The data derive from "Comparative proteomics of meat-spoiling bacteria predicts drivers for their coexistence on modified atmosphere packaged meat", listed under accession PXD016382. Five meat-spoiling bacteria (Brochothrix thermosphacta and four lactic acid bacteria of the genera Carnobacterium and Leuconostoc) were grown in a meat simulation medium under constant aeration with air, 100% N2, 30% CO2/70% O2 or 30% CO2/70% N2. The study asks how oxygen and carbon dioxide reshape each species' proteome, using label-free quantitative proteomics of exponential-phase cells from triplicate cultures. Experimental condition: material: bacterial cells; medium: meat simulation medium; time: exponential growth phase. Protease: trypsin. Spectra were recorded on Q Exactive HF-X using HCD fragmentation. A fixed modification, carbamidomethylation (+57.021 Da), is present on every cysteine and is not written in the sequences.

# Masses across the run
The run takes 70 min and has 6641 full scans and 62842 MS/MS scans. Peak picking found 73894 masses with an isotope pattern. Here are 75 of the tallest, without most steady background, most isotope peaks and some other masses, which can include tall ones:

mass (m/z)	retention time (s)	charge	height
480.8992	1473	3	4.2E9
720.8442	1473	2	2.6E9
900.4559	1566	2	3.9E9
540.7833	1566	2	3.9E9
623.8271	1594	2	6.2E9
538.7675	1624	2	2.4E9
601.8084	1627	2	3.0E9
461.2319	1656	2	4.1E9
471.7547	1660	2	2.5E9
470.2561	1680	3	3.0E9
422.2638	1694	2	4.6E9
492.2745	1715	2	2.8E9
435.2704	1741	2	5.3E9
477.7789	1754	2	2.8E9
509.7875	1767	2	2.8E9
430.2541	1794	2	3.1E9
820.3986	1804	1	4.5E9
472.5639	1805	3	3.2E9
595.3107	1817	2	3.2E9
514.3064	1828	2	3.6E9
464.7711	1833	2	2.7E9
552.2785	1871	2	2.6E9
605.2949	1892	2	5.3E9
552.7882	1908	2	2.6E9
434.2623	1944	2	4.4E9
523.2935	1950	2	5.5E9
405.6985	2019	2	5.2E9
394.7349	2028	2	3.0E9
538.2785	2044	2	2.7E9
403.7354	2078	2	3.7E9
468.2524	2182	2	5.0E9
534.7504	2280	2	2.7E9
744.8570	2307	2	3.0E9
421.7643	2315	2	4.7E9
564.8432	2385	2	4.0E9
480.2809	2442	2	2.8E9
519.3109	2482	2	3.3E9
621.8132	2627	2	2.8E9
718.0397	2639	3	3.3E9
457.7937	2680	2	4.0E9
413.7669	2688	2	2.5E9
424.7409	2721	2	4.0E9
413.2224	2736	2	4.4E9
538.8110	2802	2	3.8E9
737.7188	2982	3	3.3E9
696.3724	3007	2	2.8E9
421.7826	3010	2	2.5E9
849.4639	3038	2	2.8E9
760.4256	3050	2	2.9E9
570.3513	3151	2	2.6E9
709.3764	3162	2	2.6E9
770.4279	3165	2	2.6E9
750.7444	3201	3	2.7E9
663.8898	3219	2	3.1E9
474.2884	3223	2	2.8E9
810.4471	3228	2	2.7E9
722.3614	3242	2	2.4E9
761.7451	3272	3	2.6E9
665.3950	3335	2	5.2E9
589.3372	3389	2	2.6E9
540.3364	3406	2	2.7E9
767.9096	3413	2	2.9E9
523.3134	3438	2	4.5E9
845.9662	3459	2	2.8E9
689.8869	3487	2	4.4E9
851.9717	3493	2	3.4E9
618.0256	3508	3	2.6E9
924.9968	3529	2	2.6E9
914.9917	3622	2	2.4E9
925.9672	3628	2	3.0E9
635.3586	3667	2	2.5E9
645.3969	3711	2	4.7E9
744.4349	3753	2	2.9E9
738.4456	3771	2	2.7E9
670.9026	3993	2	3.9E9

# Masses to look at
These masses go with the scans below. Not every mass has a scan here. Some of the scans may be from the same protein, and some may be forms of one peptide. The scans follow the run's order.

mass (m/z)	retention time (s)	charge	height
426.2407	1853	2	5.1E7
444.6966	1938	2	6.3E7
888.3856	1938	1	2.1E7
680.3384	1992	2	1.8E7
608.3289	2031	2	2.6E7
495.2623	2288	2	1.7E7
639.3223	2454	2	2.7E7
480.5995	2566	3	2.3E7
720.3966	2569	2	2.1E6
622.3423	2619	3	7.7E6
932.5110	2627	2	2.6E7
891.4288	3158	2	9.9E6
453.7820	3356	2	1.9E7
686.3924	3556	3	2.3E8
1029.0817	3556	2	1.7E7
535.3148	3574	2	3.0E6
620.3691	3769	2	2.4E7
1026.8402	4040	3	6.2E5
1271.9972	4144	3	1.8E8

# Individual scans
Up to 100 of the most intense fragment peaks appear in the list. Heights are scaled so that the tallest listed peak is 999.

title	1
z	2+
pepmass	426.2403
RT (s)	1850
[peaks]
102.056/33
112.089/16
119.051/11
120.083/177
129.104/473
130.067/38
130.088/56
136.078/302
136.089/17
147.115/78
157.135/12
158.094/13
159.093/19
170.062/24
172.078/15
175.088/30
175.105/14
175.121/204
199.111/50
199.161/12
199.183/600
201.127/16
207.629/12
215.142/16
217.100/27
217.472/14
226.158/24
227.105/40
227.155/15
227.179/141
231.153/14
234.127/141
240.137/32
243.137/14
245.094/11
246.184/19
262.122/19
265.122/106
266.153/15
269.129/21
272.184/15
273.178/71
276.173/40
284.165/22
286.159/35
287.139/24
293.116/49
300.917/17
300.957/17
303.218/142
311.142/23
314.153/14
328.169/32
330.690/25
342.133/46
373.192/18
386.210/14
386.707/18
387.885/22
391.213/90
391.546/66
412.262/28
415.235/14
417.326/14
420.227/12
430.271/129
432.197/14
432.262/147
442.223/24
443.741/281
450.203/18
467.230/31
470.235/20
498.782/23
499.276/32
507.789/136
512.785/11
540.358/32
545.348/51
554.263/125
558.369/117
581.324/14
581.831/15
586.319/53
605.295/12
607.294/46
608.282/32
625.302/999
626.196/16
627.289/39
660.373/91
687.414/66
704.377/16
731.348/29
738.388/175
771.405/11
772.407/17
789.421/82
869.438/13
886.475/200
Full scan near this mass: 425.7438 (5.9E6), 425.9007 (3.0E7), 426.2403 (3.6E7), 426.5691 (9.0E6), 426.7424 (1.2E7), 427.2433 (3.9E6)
Ranking:
  IIASYER | very strong
Interpreted peaks: E immonium = 102.056; R-NH3 immonium = 112.089; Y immonium = 136.078; y1-NH3 = 158.094; y1 = 175.121; a2 = 199.183; b2 = 227.179; y2-NH3 = 287.139; y3-NH3 = 450.203; y3 = 467.230; y4 = 554.263; y5-H2O = 607.294; y5-NH3 = 608.282; y5 = 625.302; y6 = 738.388
Further peaks fit a co-eluting peptide: NFKPEDIEKR, charge 3, m/z 425.90; its peaks: b2 = 262.122; y2 = 303.218; y3 = 432.262; y4 = 545.348; y5 = 660.373; b6 = 731.348; y6 = 789.421; y7 = 886.475

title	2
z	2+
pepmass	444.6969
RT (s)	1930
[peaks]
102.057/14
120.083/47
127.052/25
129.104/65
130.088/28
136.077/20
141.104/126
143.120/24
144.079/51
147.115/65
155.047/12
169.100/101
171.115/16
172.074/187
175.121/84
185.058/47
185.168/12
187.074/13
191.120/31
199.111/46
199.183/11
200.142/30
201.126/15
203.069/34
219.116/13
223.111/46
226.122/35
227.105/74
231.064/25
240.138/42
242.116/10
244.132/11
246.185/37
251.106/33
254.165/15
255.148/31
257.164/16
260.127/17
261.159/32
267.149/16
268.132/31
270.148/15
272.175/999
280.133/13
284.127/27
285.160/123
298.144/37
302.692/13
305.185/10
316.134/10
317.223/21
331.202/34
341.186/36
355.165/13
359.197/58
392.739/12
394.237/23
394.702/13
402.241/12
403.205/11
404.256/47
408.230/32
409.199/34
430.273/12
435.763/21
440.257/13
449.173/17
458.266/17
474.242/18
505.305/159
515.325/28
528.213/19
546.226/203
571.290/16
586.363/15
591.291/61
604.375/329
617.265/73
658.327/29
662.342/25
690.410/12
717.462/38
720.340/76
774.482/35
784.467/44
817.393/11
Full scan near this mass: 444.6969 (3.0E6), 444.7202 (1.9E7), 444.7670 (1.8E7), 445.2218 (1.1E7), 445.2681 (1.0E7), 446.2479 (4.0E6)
Ranking:
  DDSYFNK | strong
Interpreted peaks: F immonium = 120.083; y1-H2O = 129.104; y1-NH3 = 130.088; Y immonium = 136.077; y1 = 147.115; a2 = 203.069; b2 = 231.064; y2-NH3 = 244.132; y2 = 261.159; y3 = 408.230; y4 = 571.290; y5 = 658.327
Further peaks fit a co-eluting peptide: NGIVTSAVK, charge 2, m/z 444.77; its peaks: b2 = 172.074; y2 = 246.185; b3 = 285.160; y3 = 317.223; y4 = 404.256; y5 = 505.305; y6 = 604.375; y7 = 717.462; y8 = 774.482

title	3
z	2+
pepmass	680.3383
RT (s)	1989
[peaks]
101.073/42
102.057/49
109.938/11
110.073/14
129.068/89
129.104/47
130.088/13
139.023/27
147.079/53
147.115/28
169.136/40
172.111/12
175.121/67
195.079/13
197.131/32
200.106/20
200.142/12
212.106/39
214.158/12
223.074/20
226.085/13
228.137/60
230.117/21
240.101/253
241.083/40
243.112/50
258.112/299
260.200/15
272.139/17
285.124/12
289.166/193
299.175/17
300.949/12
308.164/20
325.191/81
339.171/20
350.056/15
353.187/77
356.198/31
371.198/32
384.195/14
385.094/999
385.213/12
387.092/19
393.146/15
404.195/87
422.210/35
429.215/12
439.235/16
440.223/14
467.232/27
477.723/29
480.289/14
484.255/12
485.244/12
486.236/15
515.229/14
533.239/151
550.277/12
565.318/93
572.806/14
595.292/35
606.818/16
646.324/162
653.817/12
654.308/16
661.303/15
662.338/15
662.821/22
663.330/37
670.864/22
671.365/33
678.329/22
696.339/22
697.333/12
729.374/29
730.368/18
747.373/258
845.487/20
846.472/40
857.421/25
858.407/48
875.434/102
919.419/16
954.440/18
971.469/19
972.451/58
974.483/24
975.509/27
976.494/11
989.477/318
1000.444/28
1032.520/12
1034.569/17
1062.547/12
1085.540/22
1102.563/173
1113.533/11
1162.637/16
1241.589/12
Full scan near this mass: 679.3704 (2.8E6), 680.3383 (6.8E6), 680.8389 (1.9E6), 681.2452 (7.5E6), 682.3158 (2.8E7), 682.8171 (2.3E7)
Ranking:
  EQINQTLEDNR | very strong
Interpreted peaks: Q immonium = 101.073; a1 = 102.057; y1 = 175.121; internal-IN-CO = 200.142; internal-IN = 228.137; a2 = 230.117; b2-H2O = 240.101; b2-NH3 = 241.083; internal-NQ = 243.112; b2 = 258.112; y2-NH3 = 272.139; y2 = 289.166; b3-H2O = 353.187; internal-QIN = 356.198; b3 = 371.198; y3 = 404.195; y7-H2O++ = 429.215; b4-H2O = 467.232; internal-QINQ = 484.255; b4 = 485.244; y8-H2O++ = 486.236; y4-H2O = 515.229; y4 = 533.239; b5-H2O = 595.292; y5 = 646.324; b6-H2O = 696.339; y6 = 747.373; y7-H2O = 857.421; y7-NH3 = 858.407; y7 = 875.434; y8-H2O = 971.469; y8-NH3 = 972.451; y8 = 989.477; y9-NH3 = 1085.540; y9 = 1102.563

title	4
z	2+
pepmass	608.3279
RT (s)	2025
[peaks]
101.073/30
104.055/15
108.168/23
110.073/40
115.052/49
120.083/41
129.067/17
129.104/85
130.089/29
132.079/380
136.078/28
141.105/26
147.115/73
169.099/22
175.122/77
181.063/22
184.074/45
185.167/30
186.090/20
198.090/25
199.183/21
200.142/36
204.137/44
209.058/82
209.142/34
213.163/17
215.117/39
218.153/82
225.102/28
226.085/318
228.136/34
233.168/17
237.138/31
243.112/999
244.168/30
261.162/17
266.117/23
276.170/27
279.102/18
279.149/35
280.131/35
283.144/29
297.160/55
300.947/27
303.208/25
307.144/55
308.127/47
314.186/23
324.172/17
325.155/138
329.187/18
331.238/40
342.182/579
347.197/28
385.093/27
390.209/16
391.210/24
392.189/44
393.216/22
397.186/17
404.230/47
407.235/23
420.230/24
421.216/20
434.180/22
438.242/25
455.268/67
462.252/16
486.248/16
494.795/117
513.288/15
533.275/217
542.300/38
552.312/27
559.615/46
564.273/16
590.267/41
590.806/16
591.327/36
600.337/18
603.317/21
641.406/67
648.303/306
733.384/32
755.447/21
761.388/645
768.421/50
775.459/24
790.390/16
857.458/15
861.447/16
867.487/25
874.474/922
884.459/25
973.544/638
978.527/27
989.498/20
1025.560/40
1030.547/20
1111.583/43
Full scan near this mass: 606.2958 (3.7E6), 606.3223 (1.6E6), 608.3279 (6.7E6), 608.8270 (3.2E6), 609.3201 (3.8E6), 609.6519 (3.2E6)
Ranking:
  NQVIIDEQTR | very strong
Interpreted peaks: Q immonium = 101.073; y1 = 175.122; internal-VI-CO = 185.167; internal-QV-CO = 200.142; internal-VI = 213.163; a2 = 215.117; b2-H2O = 225.102; b2-NH3 = 226.085; internal-QV = 228.136; b2 = 243.112; y2 = 276.170; a3 = 314.186; b3-H2O = 324.172; b3-NH3 = 325.155; b3 = 342.182; y3 = 404.230; b4-NH3 = 438.242; b4 = 455.268; y4 = 533.275; y9-H2O++ = 542.300; y5 = 648.303; y6 = 761.388; y7 = 874.474; y8 = 973.544
Further peaks fit a co-eluting peptide: ANGSMNPQIVGK, charge 2, m/z 608.32; its peaks: y1 = 147.115; b2 = 186.090; y2 = 204.137; y3 = 303.208; y6 = 641.406; y7 = 755.447; y10 = 1030.547

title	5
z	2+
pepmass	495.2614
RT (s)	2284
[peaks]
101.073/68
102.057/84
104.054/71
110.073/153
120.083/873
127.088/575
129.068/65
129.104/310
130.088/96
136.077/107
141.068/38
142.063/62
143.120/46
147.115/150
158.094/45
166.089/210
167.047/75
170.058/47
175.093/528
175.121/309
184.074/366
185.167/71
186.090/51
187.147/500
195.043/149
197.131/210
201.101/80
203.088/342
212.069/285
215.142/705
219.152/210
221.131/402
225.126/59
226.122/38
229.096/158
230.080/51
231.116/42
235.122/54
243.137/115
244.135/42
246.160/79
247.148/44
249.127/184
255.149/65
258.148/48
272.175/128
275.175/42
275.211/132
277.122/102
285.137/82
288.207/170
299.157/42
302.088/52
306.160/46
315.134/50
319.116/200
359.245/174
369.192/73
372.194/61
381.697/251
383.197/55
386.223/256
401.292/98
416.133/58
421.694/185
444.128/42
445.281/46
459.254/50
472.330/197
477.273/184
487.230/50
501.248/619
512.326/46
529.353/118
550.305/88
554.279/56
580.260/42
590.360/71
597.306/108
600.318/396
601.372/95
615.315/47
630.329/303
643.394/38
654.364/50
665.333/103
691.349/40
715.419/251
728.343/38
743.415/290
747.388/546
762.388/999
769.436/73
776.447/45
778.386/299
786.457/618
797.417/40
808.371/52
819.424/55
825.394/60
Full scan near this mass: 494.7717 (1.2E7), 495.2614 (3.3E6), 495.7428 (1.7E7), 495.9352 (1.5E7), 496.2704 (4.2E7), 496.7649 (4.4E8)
Ranking:
  EIFVDNPR | strong
Interpreted peaks: a1 = 102.057; F immonium = 120.083; y1-NH3 = 158.094; y1 = 175.121; a2 = 215.142; b2-H2O = 225.126; b2 = 243.137; y2-NH3 = 255.149; y2 = 272.175; y3-NH3 = 369.192; b3-H2O = 372.194; y3 = 386.223; y4 = 501.248; y5 = 600.318; y6 = 747.388
Further peaks fit a co-eluting peptide: AMANEIIAR, charge 2, m/z 494.77; its peaks: b2 = 203.088; y2 = 246.160; y3 = 359.245; y4 = 472.330; y5 = 601.372; y6 = 715.419; y7 = 786.457

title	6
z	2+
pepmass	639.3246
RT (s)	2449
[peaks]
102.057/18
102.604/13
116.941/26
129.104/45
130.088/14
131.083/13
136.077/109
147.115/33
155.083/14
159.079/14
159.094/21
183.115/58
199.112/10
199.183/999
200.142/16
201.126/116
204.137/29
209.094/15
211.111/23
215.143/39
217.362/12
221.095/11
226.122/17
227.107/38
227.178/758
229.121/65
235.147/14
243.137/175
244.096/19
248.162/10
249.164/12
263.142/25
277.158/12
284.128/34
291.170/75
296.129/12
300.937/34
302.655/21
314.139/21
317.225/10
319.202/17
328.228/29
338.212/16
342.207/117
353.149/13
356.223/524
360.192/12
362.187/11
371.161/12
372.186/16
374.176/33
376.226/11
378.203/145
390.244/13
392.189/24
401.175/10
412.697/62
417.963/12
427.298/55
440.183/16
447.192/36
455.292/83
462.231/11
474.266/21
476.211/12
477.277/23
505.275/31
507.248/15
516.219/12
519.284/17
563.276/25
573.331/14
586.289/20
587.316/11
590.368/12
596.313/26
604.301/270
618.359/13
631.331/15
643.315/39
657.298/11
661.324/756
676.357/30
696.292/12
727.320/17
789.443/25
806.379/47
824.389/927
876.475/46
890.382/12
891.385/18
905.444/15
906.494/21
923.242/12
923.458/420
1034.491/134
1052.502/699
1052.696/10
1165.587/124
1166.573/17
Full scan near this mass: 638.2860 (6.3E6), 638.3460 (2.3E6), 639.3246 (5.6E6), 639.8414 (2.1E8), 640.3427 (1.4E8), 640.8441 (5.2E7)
Ranking:
  GTNESLLDEATK | strong
Interpreted peaks: E immonium = 102.057; y1-H2O = 129.104; y1-NH3 = 130.088; a2 = 131.083; y1 = 147.115; b2 = 159.079; y2 = 248.162; y3 = 319.202; y5 = 563.276; y6 = 676.357; y7 = 789.443; y8 = 876.475
Further peaks fit a co-eluting peptide: IIEVYGPESSGK, charge 2, m/z 639.84; its peaks: y2 = 204.137; b2 = 227.178; y3 = 291.170; b3 = 356.223; y4 = 378.203; b4 = 455.292; y5 = 507.248; y6 = 604.301; b5 = 618.359; y7 = 661.324; y8 = 824.389; y9 = 923.458; y10 = 1052.502; y11 = 1165.587

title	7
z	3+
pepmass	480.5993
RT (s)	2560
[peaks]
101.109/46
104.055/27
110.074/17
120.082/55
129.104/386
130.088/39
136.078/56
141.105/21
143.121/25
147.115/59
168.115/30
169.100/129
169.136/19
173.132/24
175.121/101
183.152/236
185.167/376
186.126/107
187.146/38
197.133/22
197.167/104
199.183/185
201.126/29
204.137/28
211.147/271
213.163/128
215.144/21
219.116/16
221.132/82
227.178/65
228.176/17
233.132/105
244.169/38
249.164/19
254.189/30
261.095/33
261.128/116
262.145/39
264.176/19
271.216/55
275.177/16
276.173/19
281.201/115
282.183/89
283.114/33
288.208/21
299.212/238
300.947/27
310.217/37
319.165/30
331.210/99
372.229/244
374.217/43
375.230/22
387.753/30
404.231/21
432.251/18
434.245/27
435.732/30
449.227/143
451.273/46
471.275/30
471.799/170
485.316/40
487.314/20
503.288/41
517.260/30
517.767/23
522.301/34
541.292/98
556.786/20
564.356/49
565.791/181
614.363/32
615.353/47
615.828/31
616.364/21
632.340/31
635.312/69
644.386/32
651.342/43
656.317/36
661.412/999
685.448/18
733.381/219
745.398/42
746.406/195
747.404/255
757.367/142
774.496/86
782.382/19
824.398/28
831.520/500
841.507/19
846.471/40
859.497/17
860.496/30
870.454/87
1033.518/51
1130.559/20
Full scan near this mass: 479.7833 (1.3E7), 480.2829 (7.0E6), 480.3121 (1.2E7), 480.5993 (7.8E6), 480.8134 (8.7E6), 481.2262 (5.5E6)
Ranking:
  PLVPYITDHQTR | very strong
Interpreted peaks: H immonium = 110.074; Y immonium = 136.078; y1 = 175.121; a2 = 183.152; b2 = 211.147; y4-H2O++ = 262.145; y2 = 276.173; b3 = 310.217; y3 = 404.231; y7++ = 435.732; y8++ = 517.260; y4 = 541.292; y9-H2O++ = 556.786; y9++ = 565.791; y5 = 656.317; y6 = 757.367; y7 = 870.454; y8 = 1033.518

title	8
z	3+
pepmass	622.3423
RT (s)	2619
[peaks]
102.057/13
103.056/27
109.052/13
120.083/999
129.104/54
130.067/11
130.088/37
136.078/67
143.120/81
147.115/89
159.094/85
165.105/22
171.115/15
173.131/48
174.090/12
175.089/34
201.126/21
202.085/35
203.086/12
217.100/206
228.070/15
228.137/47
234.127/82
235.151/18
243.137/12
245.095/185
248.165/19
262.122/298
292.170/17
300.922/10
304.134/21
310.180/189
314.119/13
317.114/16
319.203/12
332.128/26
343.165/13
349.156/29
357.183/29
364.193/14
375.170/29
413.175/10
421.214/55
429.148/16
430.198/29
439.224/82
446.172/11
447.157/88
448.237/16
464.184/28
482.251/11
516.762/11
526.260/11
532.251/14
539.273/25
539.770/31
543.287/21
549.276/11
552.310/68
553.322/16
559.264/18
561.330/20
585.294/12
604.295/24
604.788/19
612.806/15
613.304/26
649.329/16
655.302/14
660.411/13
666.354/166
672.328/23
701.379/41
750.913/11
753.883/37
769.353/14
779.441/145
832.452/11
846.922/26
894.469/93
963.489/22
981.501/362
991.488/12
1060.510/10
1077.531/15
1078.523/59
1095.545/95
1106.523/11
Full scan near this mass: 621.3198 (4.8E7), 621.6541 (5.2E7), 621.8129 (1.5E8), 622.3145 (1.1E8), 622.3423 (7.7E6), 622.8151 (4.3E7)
Ranking:
  SLYVYTTTGTRPYLTK selected as M+1 | weak
Interpreted peaks: y1-H2O = 129.104; y1-NH3 = 130.088; Y immonium = 136.078; y1 = 147.115; a2 = 173.131; b2 = 201.126; y2 = 248.165; b3 = 364.193; y12++ = 701.379; y13++ = 750.913; y14++ = 832.452

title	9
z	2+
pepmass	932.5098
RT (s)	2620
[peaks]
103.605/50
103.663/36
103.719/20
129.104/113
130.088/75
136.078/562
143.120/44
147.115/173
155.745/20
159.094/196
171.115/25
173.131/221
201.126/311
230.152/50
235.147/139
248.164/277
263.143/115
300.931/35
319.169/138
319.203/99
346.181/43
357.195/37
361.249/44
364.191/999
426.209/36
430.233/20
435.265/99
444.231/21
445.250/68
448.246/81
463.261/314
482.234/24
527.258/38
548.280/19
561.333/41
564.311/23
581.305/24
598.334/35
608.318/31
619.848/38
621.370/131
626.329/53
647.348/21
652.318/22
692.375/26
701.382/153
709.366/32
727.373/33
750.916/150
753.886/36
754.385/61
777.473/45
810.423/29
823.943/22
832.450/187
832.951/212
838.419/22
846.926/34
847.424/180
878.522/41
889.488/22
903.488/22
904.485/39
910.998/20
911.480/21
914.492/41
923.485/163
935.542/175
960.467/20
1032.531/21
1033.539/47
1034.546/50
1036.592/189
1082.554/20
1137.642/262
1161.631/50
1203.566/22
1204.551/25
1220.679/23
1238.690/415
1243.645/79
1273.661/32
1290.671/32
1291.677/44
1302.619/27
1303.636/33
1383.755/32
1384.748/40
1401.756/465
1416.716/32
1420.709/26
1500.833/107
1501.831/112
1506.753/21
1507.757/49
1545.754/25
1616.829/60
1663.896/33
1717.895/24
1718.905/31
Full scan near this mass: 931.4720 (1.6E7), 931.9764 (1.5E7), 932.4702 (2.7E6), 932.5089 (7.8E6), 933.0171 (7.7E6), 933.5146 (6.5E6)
Ranking:
  SLYVYTTTGTRPYLTK | very strong
Interpreted peaks: y1-H2O = 129.104; y1-NH3 = 130.088; Y immonium = 136.078; y1 = 147.115; a2 = 173.131; b2 = 201.126; y2-H2O = 230.152; internal-YV-CO = 235.147; y2 = 248.164; internal-YV = 263.143; b3-H2O = 346.181; y3 = 361.249; b3 = 364.191; internal-YVY = 426.209; a4 = 435.265; b4-H2O = 445.250; b4 = 463.261; internal-YVYT = 527.258; a5 = 598.334; b5-H2O = 608.318; y11++ = 619.848; y5 = 621.370; b5 = 626.329; y12-H2O++ = 692.375; y12++ = 701.382; b6-H2O = 709.366; b6 = 727.373; y13++ = 750.916; y6 = 777.473; y14-NH3++ = 823.943; y14++ = 832.450; y14++ isotope = 832.951; y7 = 878.522; y8 = 935.542; y9 = 1036.592; y10 = 1137.642; y11-H2O = 1220.679; y11 = 1238.690; b11 = 1243.645; y12-H2O = 1383.755; y12-H2O isotope = 1384.748; y12 = 1401.756; y13 = 1500.833; y13 isotope = 1501.831; y14 = 1663.896; b15 = 1717.895; b15 isotope = 1718.905
Further peaks fit a co-eluting peptide: GIWSEEKENEVIEATK, charge 2, m/z 931.47; its peaks: b2 = 171.115; y3 = 319.203; b3 = 357.195; b4 = 444.231; y4 = 448.246; y5 = 561.333; y8 = 903.488; y9 = 1032.531

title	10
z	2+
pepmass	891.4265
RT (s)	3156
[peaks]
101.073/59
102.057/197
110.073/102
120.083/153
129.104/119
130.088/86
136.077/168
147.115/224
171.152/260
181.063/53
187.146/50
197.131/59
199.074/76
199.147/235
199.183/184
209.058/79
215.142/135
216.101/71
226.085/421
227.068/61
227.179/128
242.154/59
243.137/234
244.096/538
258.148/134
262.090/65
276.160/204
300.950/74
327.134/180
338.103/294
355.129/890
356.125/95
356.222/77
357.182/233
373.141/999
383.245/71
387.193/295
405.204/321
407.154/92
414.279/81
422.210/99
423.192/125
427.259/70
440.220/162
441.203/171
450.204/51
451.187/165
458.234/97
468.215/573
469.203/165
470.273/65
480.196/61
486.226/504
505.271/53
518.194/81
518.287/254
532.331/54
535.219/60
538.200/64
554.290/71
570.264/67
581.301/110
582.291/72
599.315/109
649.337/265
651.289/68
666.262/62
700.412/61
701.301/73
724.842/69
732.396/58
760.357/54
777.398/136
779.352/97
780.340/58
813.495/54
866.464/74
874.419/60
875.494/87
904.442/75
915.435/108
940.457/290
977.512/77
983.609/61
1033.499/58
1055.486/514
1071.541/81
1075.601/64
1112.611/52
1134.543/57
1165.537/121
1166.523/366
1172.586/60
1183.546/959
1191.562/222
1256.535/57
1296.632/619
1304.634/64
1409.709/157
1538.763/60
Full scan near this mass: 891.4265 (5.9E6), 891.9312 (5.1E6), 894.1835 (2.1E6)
Ranking:
  ENELIQDYQMIEEK | very strong
Interpreted peaks: Q immonium = 101.073; a1 = 102.057; y1-H2O = 129.104; y1-NH3 = 130.088; Y immonium = 136.077; y1 = 147.115; internal-LI-CO = 199.183; internal-EL-CO = 215.142; a2 = 216.101; b2-H2O = 226.085; b2-NH3 = 227.068; internal-LI = 227.179; internal-IQ = 242.154; internal-EL = 243.137; b2 = 244.096; y2-H2O = 258.148; y2 = 276.160; b3-H2O = 355.129; internal-ELI = 356.222; internal-NEL = 357.182; b3 = 373.141; y3-H2O = 387.193; y3 = 405.204; a4 = 458.234; b4-H2O = 468.215; b4-NH3 = 469.203; b4 = 486.226; y4 = 518.287; internal-QDYQ = 535.219; internal-DYQM = 538.200; b5-H2O = 581.301; b5-NH3 = 582.291; b5 = 599.315; y5 = 649.337; y6 = 777.398; y7 = 940.457; y8 = 1055.486; y9-H2O = 1165.537; y9-NH3 = 1166.523; y9 = 1183.546; y10 = 1296.632; y11 = 1409.709; y12 = 1538.763

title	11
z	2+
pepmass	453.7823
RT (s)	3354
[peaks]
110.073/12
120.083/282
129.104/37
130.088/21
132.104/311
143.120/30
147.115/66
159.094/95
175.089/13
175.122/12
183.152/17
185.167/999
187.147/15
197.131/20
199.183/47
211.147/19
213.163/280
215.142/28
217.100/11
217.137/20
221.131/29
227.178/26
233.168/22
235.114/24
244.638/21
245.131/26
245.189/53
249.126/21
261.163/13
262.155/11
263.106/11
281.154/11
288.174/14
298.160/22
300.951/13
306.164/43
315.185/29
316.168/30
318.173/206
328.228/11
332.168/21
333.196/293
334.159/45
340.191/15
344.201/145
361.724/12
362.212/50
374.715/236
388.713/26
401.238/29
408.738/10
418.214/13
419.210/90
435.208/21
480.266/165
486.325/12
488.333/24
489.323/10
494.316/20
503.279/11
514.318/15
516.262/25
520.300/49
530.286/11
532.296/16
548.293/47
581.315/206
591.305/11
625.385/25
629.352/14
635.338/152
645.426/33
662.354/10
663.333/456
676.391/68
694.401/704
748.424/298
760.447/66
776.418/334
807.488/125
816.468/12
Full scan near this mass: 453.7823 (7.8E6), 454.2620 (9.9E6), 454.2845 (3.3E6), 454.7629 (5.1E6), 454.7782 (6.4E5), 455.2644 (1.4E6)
Ranking:
  VILTFWK | very strong
Interpreted peaks: F immonium = 120.083; y1-H2O = 129.104; y1-NH3 = 130.088; y1 = 147.115; W immonium = 159.094; a2 = 185.167; internal-LT-CO = 187.147; internal-LT-H2O = 197.131; internal-IL-CO = 199.183; b2 = 213.163; internal-LT = 215.142; internal-TF-CO = 221.131; internal-IL = 227.178; internal-TF = 249.126; internal-FW-CO = 306.164; y2-H2O = 315.185; y2-NH3 = 316.168; internal-ILT = 328.228; y2 = 333.196; internal-FW = 334.159; internal-LTF-H2O = 344.201; internal-LTF = 362.212; internal-TFW = 435.208; y3 = 480.266; internal-LTFW = 548.293; y4 = 581.315; y5-H2O = 676.391; y5 = 694.401; b6 = 760.447; y6 = 807.488

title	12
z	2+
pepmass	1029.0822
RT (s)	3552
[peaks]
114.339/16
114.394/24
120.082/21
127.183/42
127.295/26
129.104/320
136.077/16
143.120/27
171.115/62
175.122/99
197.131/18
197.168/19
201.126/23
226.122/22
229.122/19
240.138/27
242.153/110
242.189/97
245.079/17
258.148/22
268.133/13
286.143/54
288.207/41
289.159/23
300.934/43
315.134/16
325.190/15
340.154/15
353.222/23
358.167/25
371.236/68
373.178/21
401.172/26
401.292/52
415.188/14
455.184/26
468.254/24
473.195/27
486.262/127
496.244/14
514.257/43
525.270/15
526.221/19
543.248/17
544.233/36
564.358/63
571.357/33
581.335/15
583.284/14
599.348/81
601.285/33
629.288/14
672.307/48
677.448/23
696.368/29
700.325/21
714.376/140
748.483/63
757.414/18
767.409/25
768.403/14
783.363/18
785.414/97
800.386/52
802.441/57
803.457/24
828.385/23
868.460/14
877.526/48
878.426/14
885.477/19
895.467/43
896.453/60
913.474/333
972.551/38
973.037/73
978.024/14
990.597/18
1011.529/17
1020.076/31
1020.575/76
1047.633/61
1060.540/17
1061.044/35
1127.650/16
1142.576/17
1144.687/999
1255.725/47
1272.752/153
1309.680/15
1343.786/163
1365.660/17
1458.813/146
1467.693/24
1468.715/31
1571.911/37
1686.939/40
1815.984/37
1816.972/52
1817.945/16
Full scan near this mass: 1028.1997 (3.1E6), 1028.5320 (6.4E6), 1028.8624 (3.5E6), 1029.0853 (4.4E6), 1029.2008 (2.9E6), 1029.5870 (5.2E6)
Ranking:
  IKEDLDAQPGLEALYLLR | very strong
Interpreted peaks: Y immonium = 136.077; internal-GL-CO = 143.120; internal-GL = 171.115; y1 = 175.122; internal-DL-CO = 201.126; internal-QP = 226.122; internal-DL = 229.122; internal-KE-H2O = 240.138; b2 = 242.189; internal-ED = 245.079; internal-KE = 258.148; y2 = 288.207; internal-DAQ = 315.134; internal-EDL-H2O = 340.154; b3-H2O = 353.222; internal-EDL = 358.167; b3 = 371.236; internal-KED = 373.178; y3 = 401.292; internal-DLDA = 415.188; b4-H2O = 468.254; internal-EDLD = 473.195; b4 = 486.262; b10-H2O++ = 525.270; y4 = 564.358; a5 = 571.357; b5-H2O = 581.335; b5 = 599.348; y5 = 677.448; b6-H2O = 696.368; b6 = 714.376; y6 = 748.483; a7 = 757.414; b7-H2O = 767.409; b7 = 785.414; y7 = 877.526; b16++ = 885.477; b8-H2O = 895.467; b8-NH3 = 896.453; b8 = 913.474; p-H2O++ = 1020.076; p-NH3++ = 1020.575; y9 = 1047.633; y10-NH3 = 1127.650; y10 = 1144.687; y11-NH3 = 1255.725; y11 = 1272.752; b12 = 1309.680; y12 = 1343.786; y13 = 1458.813; y14 = 1571.911; y15 = 1686.939; y16 = 1815.984; y16 isotope = 1816.972

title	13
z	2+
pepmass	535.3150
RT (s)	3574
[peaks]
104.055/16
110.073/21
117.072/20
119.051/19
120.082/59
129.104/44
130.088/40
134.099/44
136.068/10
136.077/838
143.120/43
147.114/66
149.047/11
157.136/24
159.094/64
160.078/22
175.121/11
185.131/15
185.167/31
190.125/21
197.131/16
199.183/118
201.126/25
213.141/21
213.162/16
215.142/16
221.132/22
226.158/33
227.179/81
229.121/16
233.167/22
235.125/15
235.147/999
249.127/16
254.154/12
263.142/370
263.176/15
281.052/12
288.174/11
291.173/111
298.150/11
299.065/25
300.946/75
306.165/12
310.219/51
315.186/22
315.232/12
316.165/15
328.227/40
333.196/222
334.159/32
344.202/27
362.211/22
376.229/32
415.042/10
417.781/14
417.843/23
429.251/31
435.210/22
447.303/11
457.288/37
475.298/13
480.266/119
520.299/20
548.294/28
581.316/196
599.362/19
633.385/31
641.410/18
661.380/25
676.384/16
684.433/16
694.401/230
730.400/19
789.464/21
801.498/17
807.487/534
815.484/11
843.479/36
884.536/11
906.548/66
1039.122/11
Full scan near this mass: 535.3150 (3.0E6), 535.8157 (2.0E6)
Relative to scan 11, the neutral mass is about 163.07 Da heavier. The peaks in common include that scan's y1, y2, y3, y4, y5 and y6. Moved by the same mass: that scan's b2 to 376.229 (b3 here).
Ranking:
  YVILTFWK | very strong
Interpreted peaks: F immonium = 120.082; y1-H2O = 129.104; y1-NH3 = 130.088; Y immonium = 136.077; y1 = 147.114; W immonium = 159.094; internal-VI-CO = 185.167; internal-LT-H2O = 197.131; internal-IL-CO = 199.183; internal-VI = 213.162; internal-LT = 215.142; internal-TF-CO = 221.132; internal-IL = 227.179; a2 = 235.147; internal-TF = 249.127; b2 = 263.142; internal-FW-CO = 306.165; internal-ILT-H2O = 310.219; y2-H2O = 315.186; internal-ILT = 328.227; y2 = 333.196; internal-FW = 334.159; internal-LTF-H2O = 344.202; internal-LTF = 362.211; b3 = 376.229; internal-TFW = 435.210; internal-ILTF = 475.298; y3 = 480.266; internal-LTFW = 548.294; y4 = 581.316; y5-H2O = 676.384; y5 = 694.401; y6 = 807.487; y7 = 906.548

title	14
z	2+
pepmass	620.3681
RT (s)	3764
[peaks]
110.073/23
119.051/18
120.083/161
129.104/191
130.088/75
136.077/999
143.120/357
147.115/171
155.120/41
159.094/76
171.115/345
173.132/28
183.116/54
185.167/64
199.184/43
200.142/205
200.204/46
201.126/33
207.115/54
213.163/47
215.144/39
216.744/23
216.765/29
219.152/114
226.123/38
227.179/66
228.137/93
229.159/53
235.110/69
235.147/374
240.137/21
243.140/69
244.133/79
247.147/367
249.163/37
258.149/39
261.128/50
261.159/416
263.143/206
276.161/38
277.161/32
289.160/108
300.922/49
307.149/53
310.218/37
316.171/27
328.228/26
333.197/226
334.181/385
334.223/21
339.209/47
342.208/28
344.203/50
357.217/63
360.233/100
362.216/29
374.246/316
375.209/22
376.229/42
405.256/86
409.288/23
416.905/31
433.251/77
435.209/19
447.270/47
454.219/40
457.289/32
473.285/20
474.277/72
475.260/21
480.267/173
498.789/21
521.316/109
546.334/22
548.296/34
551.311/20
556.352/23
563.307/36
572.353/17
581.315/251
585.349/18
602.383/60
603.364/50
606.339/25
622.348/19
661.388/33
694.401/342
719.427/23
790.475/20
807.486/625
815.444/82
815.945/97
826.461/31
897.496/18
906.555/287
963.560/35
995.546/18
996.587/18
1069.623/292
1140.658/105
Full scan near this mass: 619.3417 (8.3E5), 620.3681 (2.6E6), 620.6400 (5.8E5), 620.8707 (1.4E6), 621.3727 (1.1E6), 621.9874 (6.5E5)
Compared with scan 13, this peptide measures about 170.11 Da heavier. Recurring here: scan 13's y1, y2, y3, y4, y5, y6 and y7. Shifted by that mass: scan 13's b2 to 433.251 (b4 here), b3 to 546.334 (b5 here).
Ranking:
  VAYVILTFWK | very strong
Interpreted peaks: F immonium = 120.083; y1-H2O = 129.104; y1-NH3 = 130.088; Y immonium = 136.077; a2 = 143.120; y1 = 147.115; W immonium = 159.094; b2 = 171.115; internal-VI-CO = 185.167; internal-IL-CO = 199.184; internal-AY-CO = 207.115; internal-VI = 213.163; internal-LT = 215.144; internal-IL = 227.179; internal-AY = 235.110; internal-YV-CO = 235.147; internal-YV = 263.143; internal-ILT-H2O = 310.218; b3-H2O = 316.171; internal-ILT = 328.228; y2 = 333.197; b3 = 334.181; internal-YVI = 376.229; a4 = 405.256; b4 = 433.251; internal-TFW = 435.209; y3 = 480.267; b5 = 546.334; internal-LTFW = 548.296; y4-H2O = 563.307; y4 = 581.315; y5 = 694.401; y6 = 807.486; y7 = 906.555; y8 = 1069.623; y9 = 1140.658

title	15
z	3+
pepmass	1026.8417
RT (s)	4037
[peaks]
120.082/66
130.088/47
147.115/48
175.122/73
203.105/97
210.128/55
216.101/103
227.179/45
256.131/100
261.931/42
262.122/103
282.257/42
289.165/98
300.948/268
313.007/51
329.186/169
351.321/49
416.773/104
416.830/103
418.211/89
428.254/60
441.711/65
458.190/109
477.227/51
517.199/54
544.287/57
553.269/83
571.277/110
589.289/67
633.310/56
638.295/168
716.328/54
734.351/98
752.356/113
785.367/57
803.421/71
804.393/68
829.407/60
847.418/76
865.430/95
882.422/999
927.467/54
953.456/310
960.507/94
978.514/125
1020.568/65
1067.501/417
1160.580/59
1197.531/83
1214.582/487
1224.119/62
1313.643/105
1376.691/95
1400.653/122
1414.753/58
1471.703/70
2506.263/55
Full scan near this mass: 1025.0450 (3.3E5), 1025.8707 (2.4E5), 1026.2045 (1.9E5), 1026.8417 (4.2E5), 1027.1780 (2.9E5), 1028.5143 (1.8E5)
Ranking:
  TTASDIYLLLDESNAASVFNAPFGYENR | very strong
Interpreted peaks: F immonium = 120.082; y1 = 175.122; b2 = 203.105; internal-LL = 227.179; b3-H2O = 256.131; internal-FN = 262.122; y2 = 289.165; internal-AASV = 329.186; y3 = 418.211; y7++ = 441.711; b5-H2O = 458.190; y8++ = 477.227; b6-H2O = 571.277; b6 = 589.289; y5 = 638.295; b7-H2O = 734.351; b7 = 752.356; y6 = 785.367; b8-H2O = 847.418; b8 = 865.430; y7 = 882.422; y8 = 953.456; b9-H2O = 960.507; b9 = 978.514; y9 = 1067.501; y10-NH3 = 1197.531; y10 = 1214.582; y11 = 1313.643; y12 = 1400.653; y13 = 1471.703

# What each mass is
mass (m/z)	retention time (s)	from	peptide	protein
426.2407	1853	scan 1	IIASYER	Nitroreductase family protein (A0AAW9K105)
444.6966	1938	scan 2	DDSYFNK	Antibiotic biosynthesis monooxygenase (A0AAW9K525)
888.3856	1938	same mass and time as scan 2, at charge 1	DDSYFNK	Antibiotic biosynthesis monooxygenase (A0AAW9K525)
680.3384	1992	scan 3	EQINQTLEDNR	YlbF family regulator (A0AAW9JRZ7)
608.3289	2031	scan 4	NQVIIDEQTR	Nitroreductase family protein (A0AAW9K105)
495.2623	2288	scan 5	EIFVDNPR	Nitroreductase family protein (A0AAW9K105)
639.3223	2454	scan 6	GTNESLLDEATK	YlbF family regulator (A0AAW9JRZ7)
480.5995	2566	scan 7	PLVPYITDHQTR	Antibiotic biosynthesis monooxygenase (A0AAW9K525)
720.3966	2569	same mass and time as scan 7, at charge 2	PLVPYITDHQTR	Antibiotic biosynthesis monooxygenase (A0AAW9K525)
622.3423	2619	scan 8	SLYVYTTTGTRPYLTK selected as M+1 (uncertain)	Antibiotic biosynthesis monooxygenase (A0AAW9K525), if the peptide is right
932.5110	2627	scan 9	SLYVYTTTGTRPYLTK	Antibiotic biosynthesis monooxygenase (A0AAW9K525)
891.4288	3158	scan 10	ENELIQDYQMIEEK	YlbF family regulator (A0AAW9JRZ7)
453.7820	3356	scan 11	VILTFWK	Antibiotic biosynthesis monooxygenase (A0AAW9K525)
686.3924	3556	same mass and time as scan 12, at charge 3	IKEDLDAQPGLEALYLLR	Antibiotic biosynthesis monooxygenase (A0AAW9K525)
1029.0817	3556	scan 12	IKEDLDAQPGLEALYLLR	Antibiotic biosynthesis monooxygenase (A0AAW9K525)
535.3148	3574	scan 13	YVILTFWK	Antibiotic biosynthesis monooxygenase (A0AAW9K525)
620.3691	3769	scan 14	VAYVILTFWK	Antibiotic biosynthesis monooxygenase (A0AAW9K525)
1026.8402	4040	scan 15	TTASDIYLLLDESNAASVFNAPFGYENR	Antibiotic biosynthesis monooxygenase (A0AAW9K525)
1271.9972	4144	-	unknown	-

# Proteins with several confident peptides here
- Scans 1, 4 and 5: 3 peptides of Nitroreductase family protein (RAK27_12900, A0AAW9K105). These scans cover residues 65-81 and 104-111 of its 194 residues.
- Scans 2, 7, 9, 11, 12, 13, 14 and 15: 8 peptides of Antibiotic biosynthesis monooxygenase (RAK27_07345, A0AAW9K525). These scans cover residues 2-17, 34-61, 95-112, 117-133 and 142-153 of its 166 residues. Scan 8 may belong here too.
- Scans 3, 6 and 10: 3 peptides of YlbF family regulator (RAK27_06450, A0AAW9JRZ7). These scans cover residues 3-14, 26-39 and 119-129 of its 129 residues.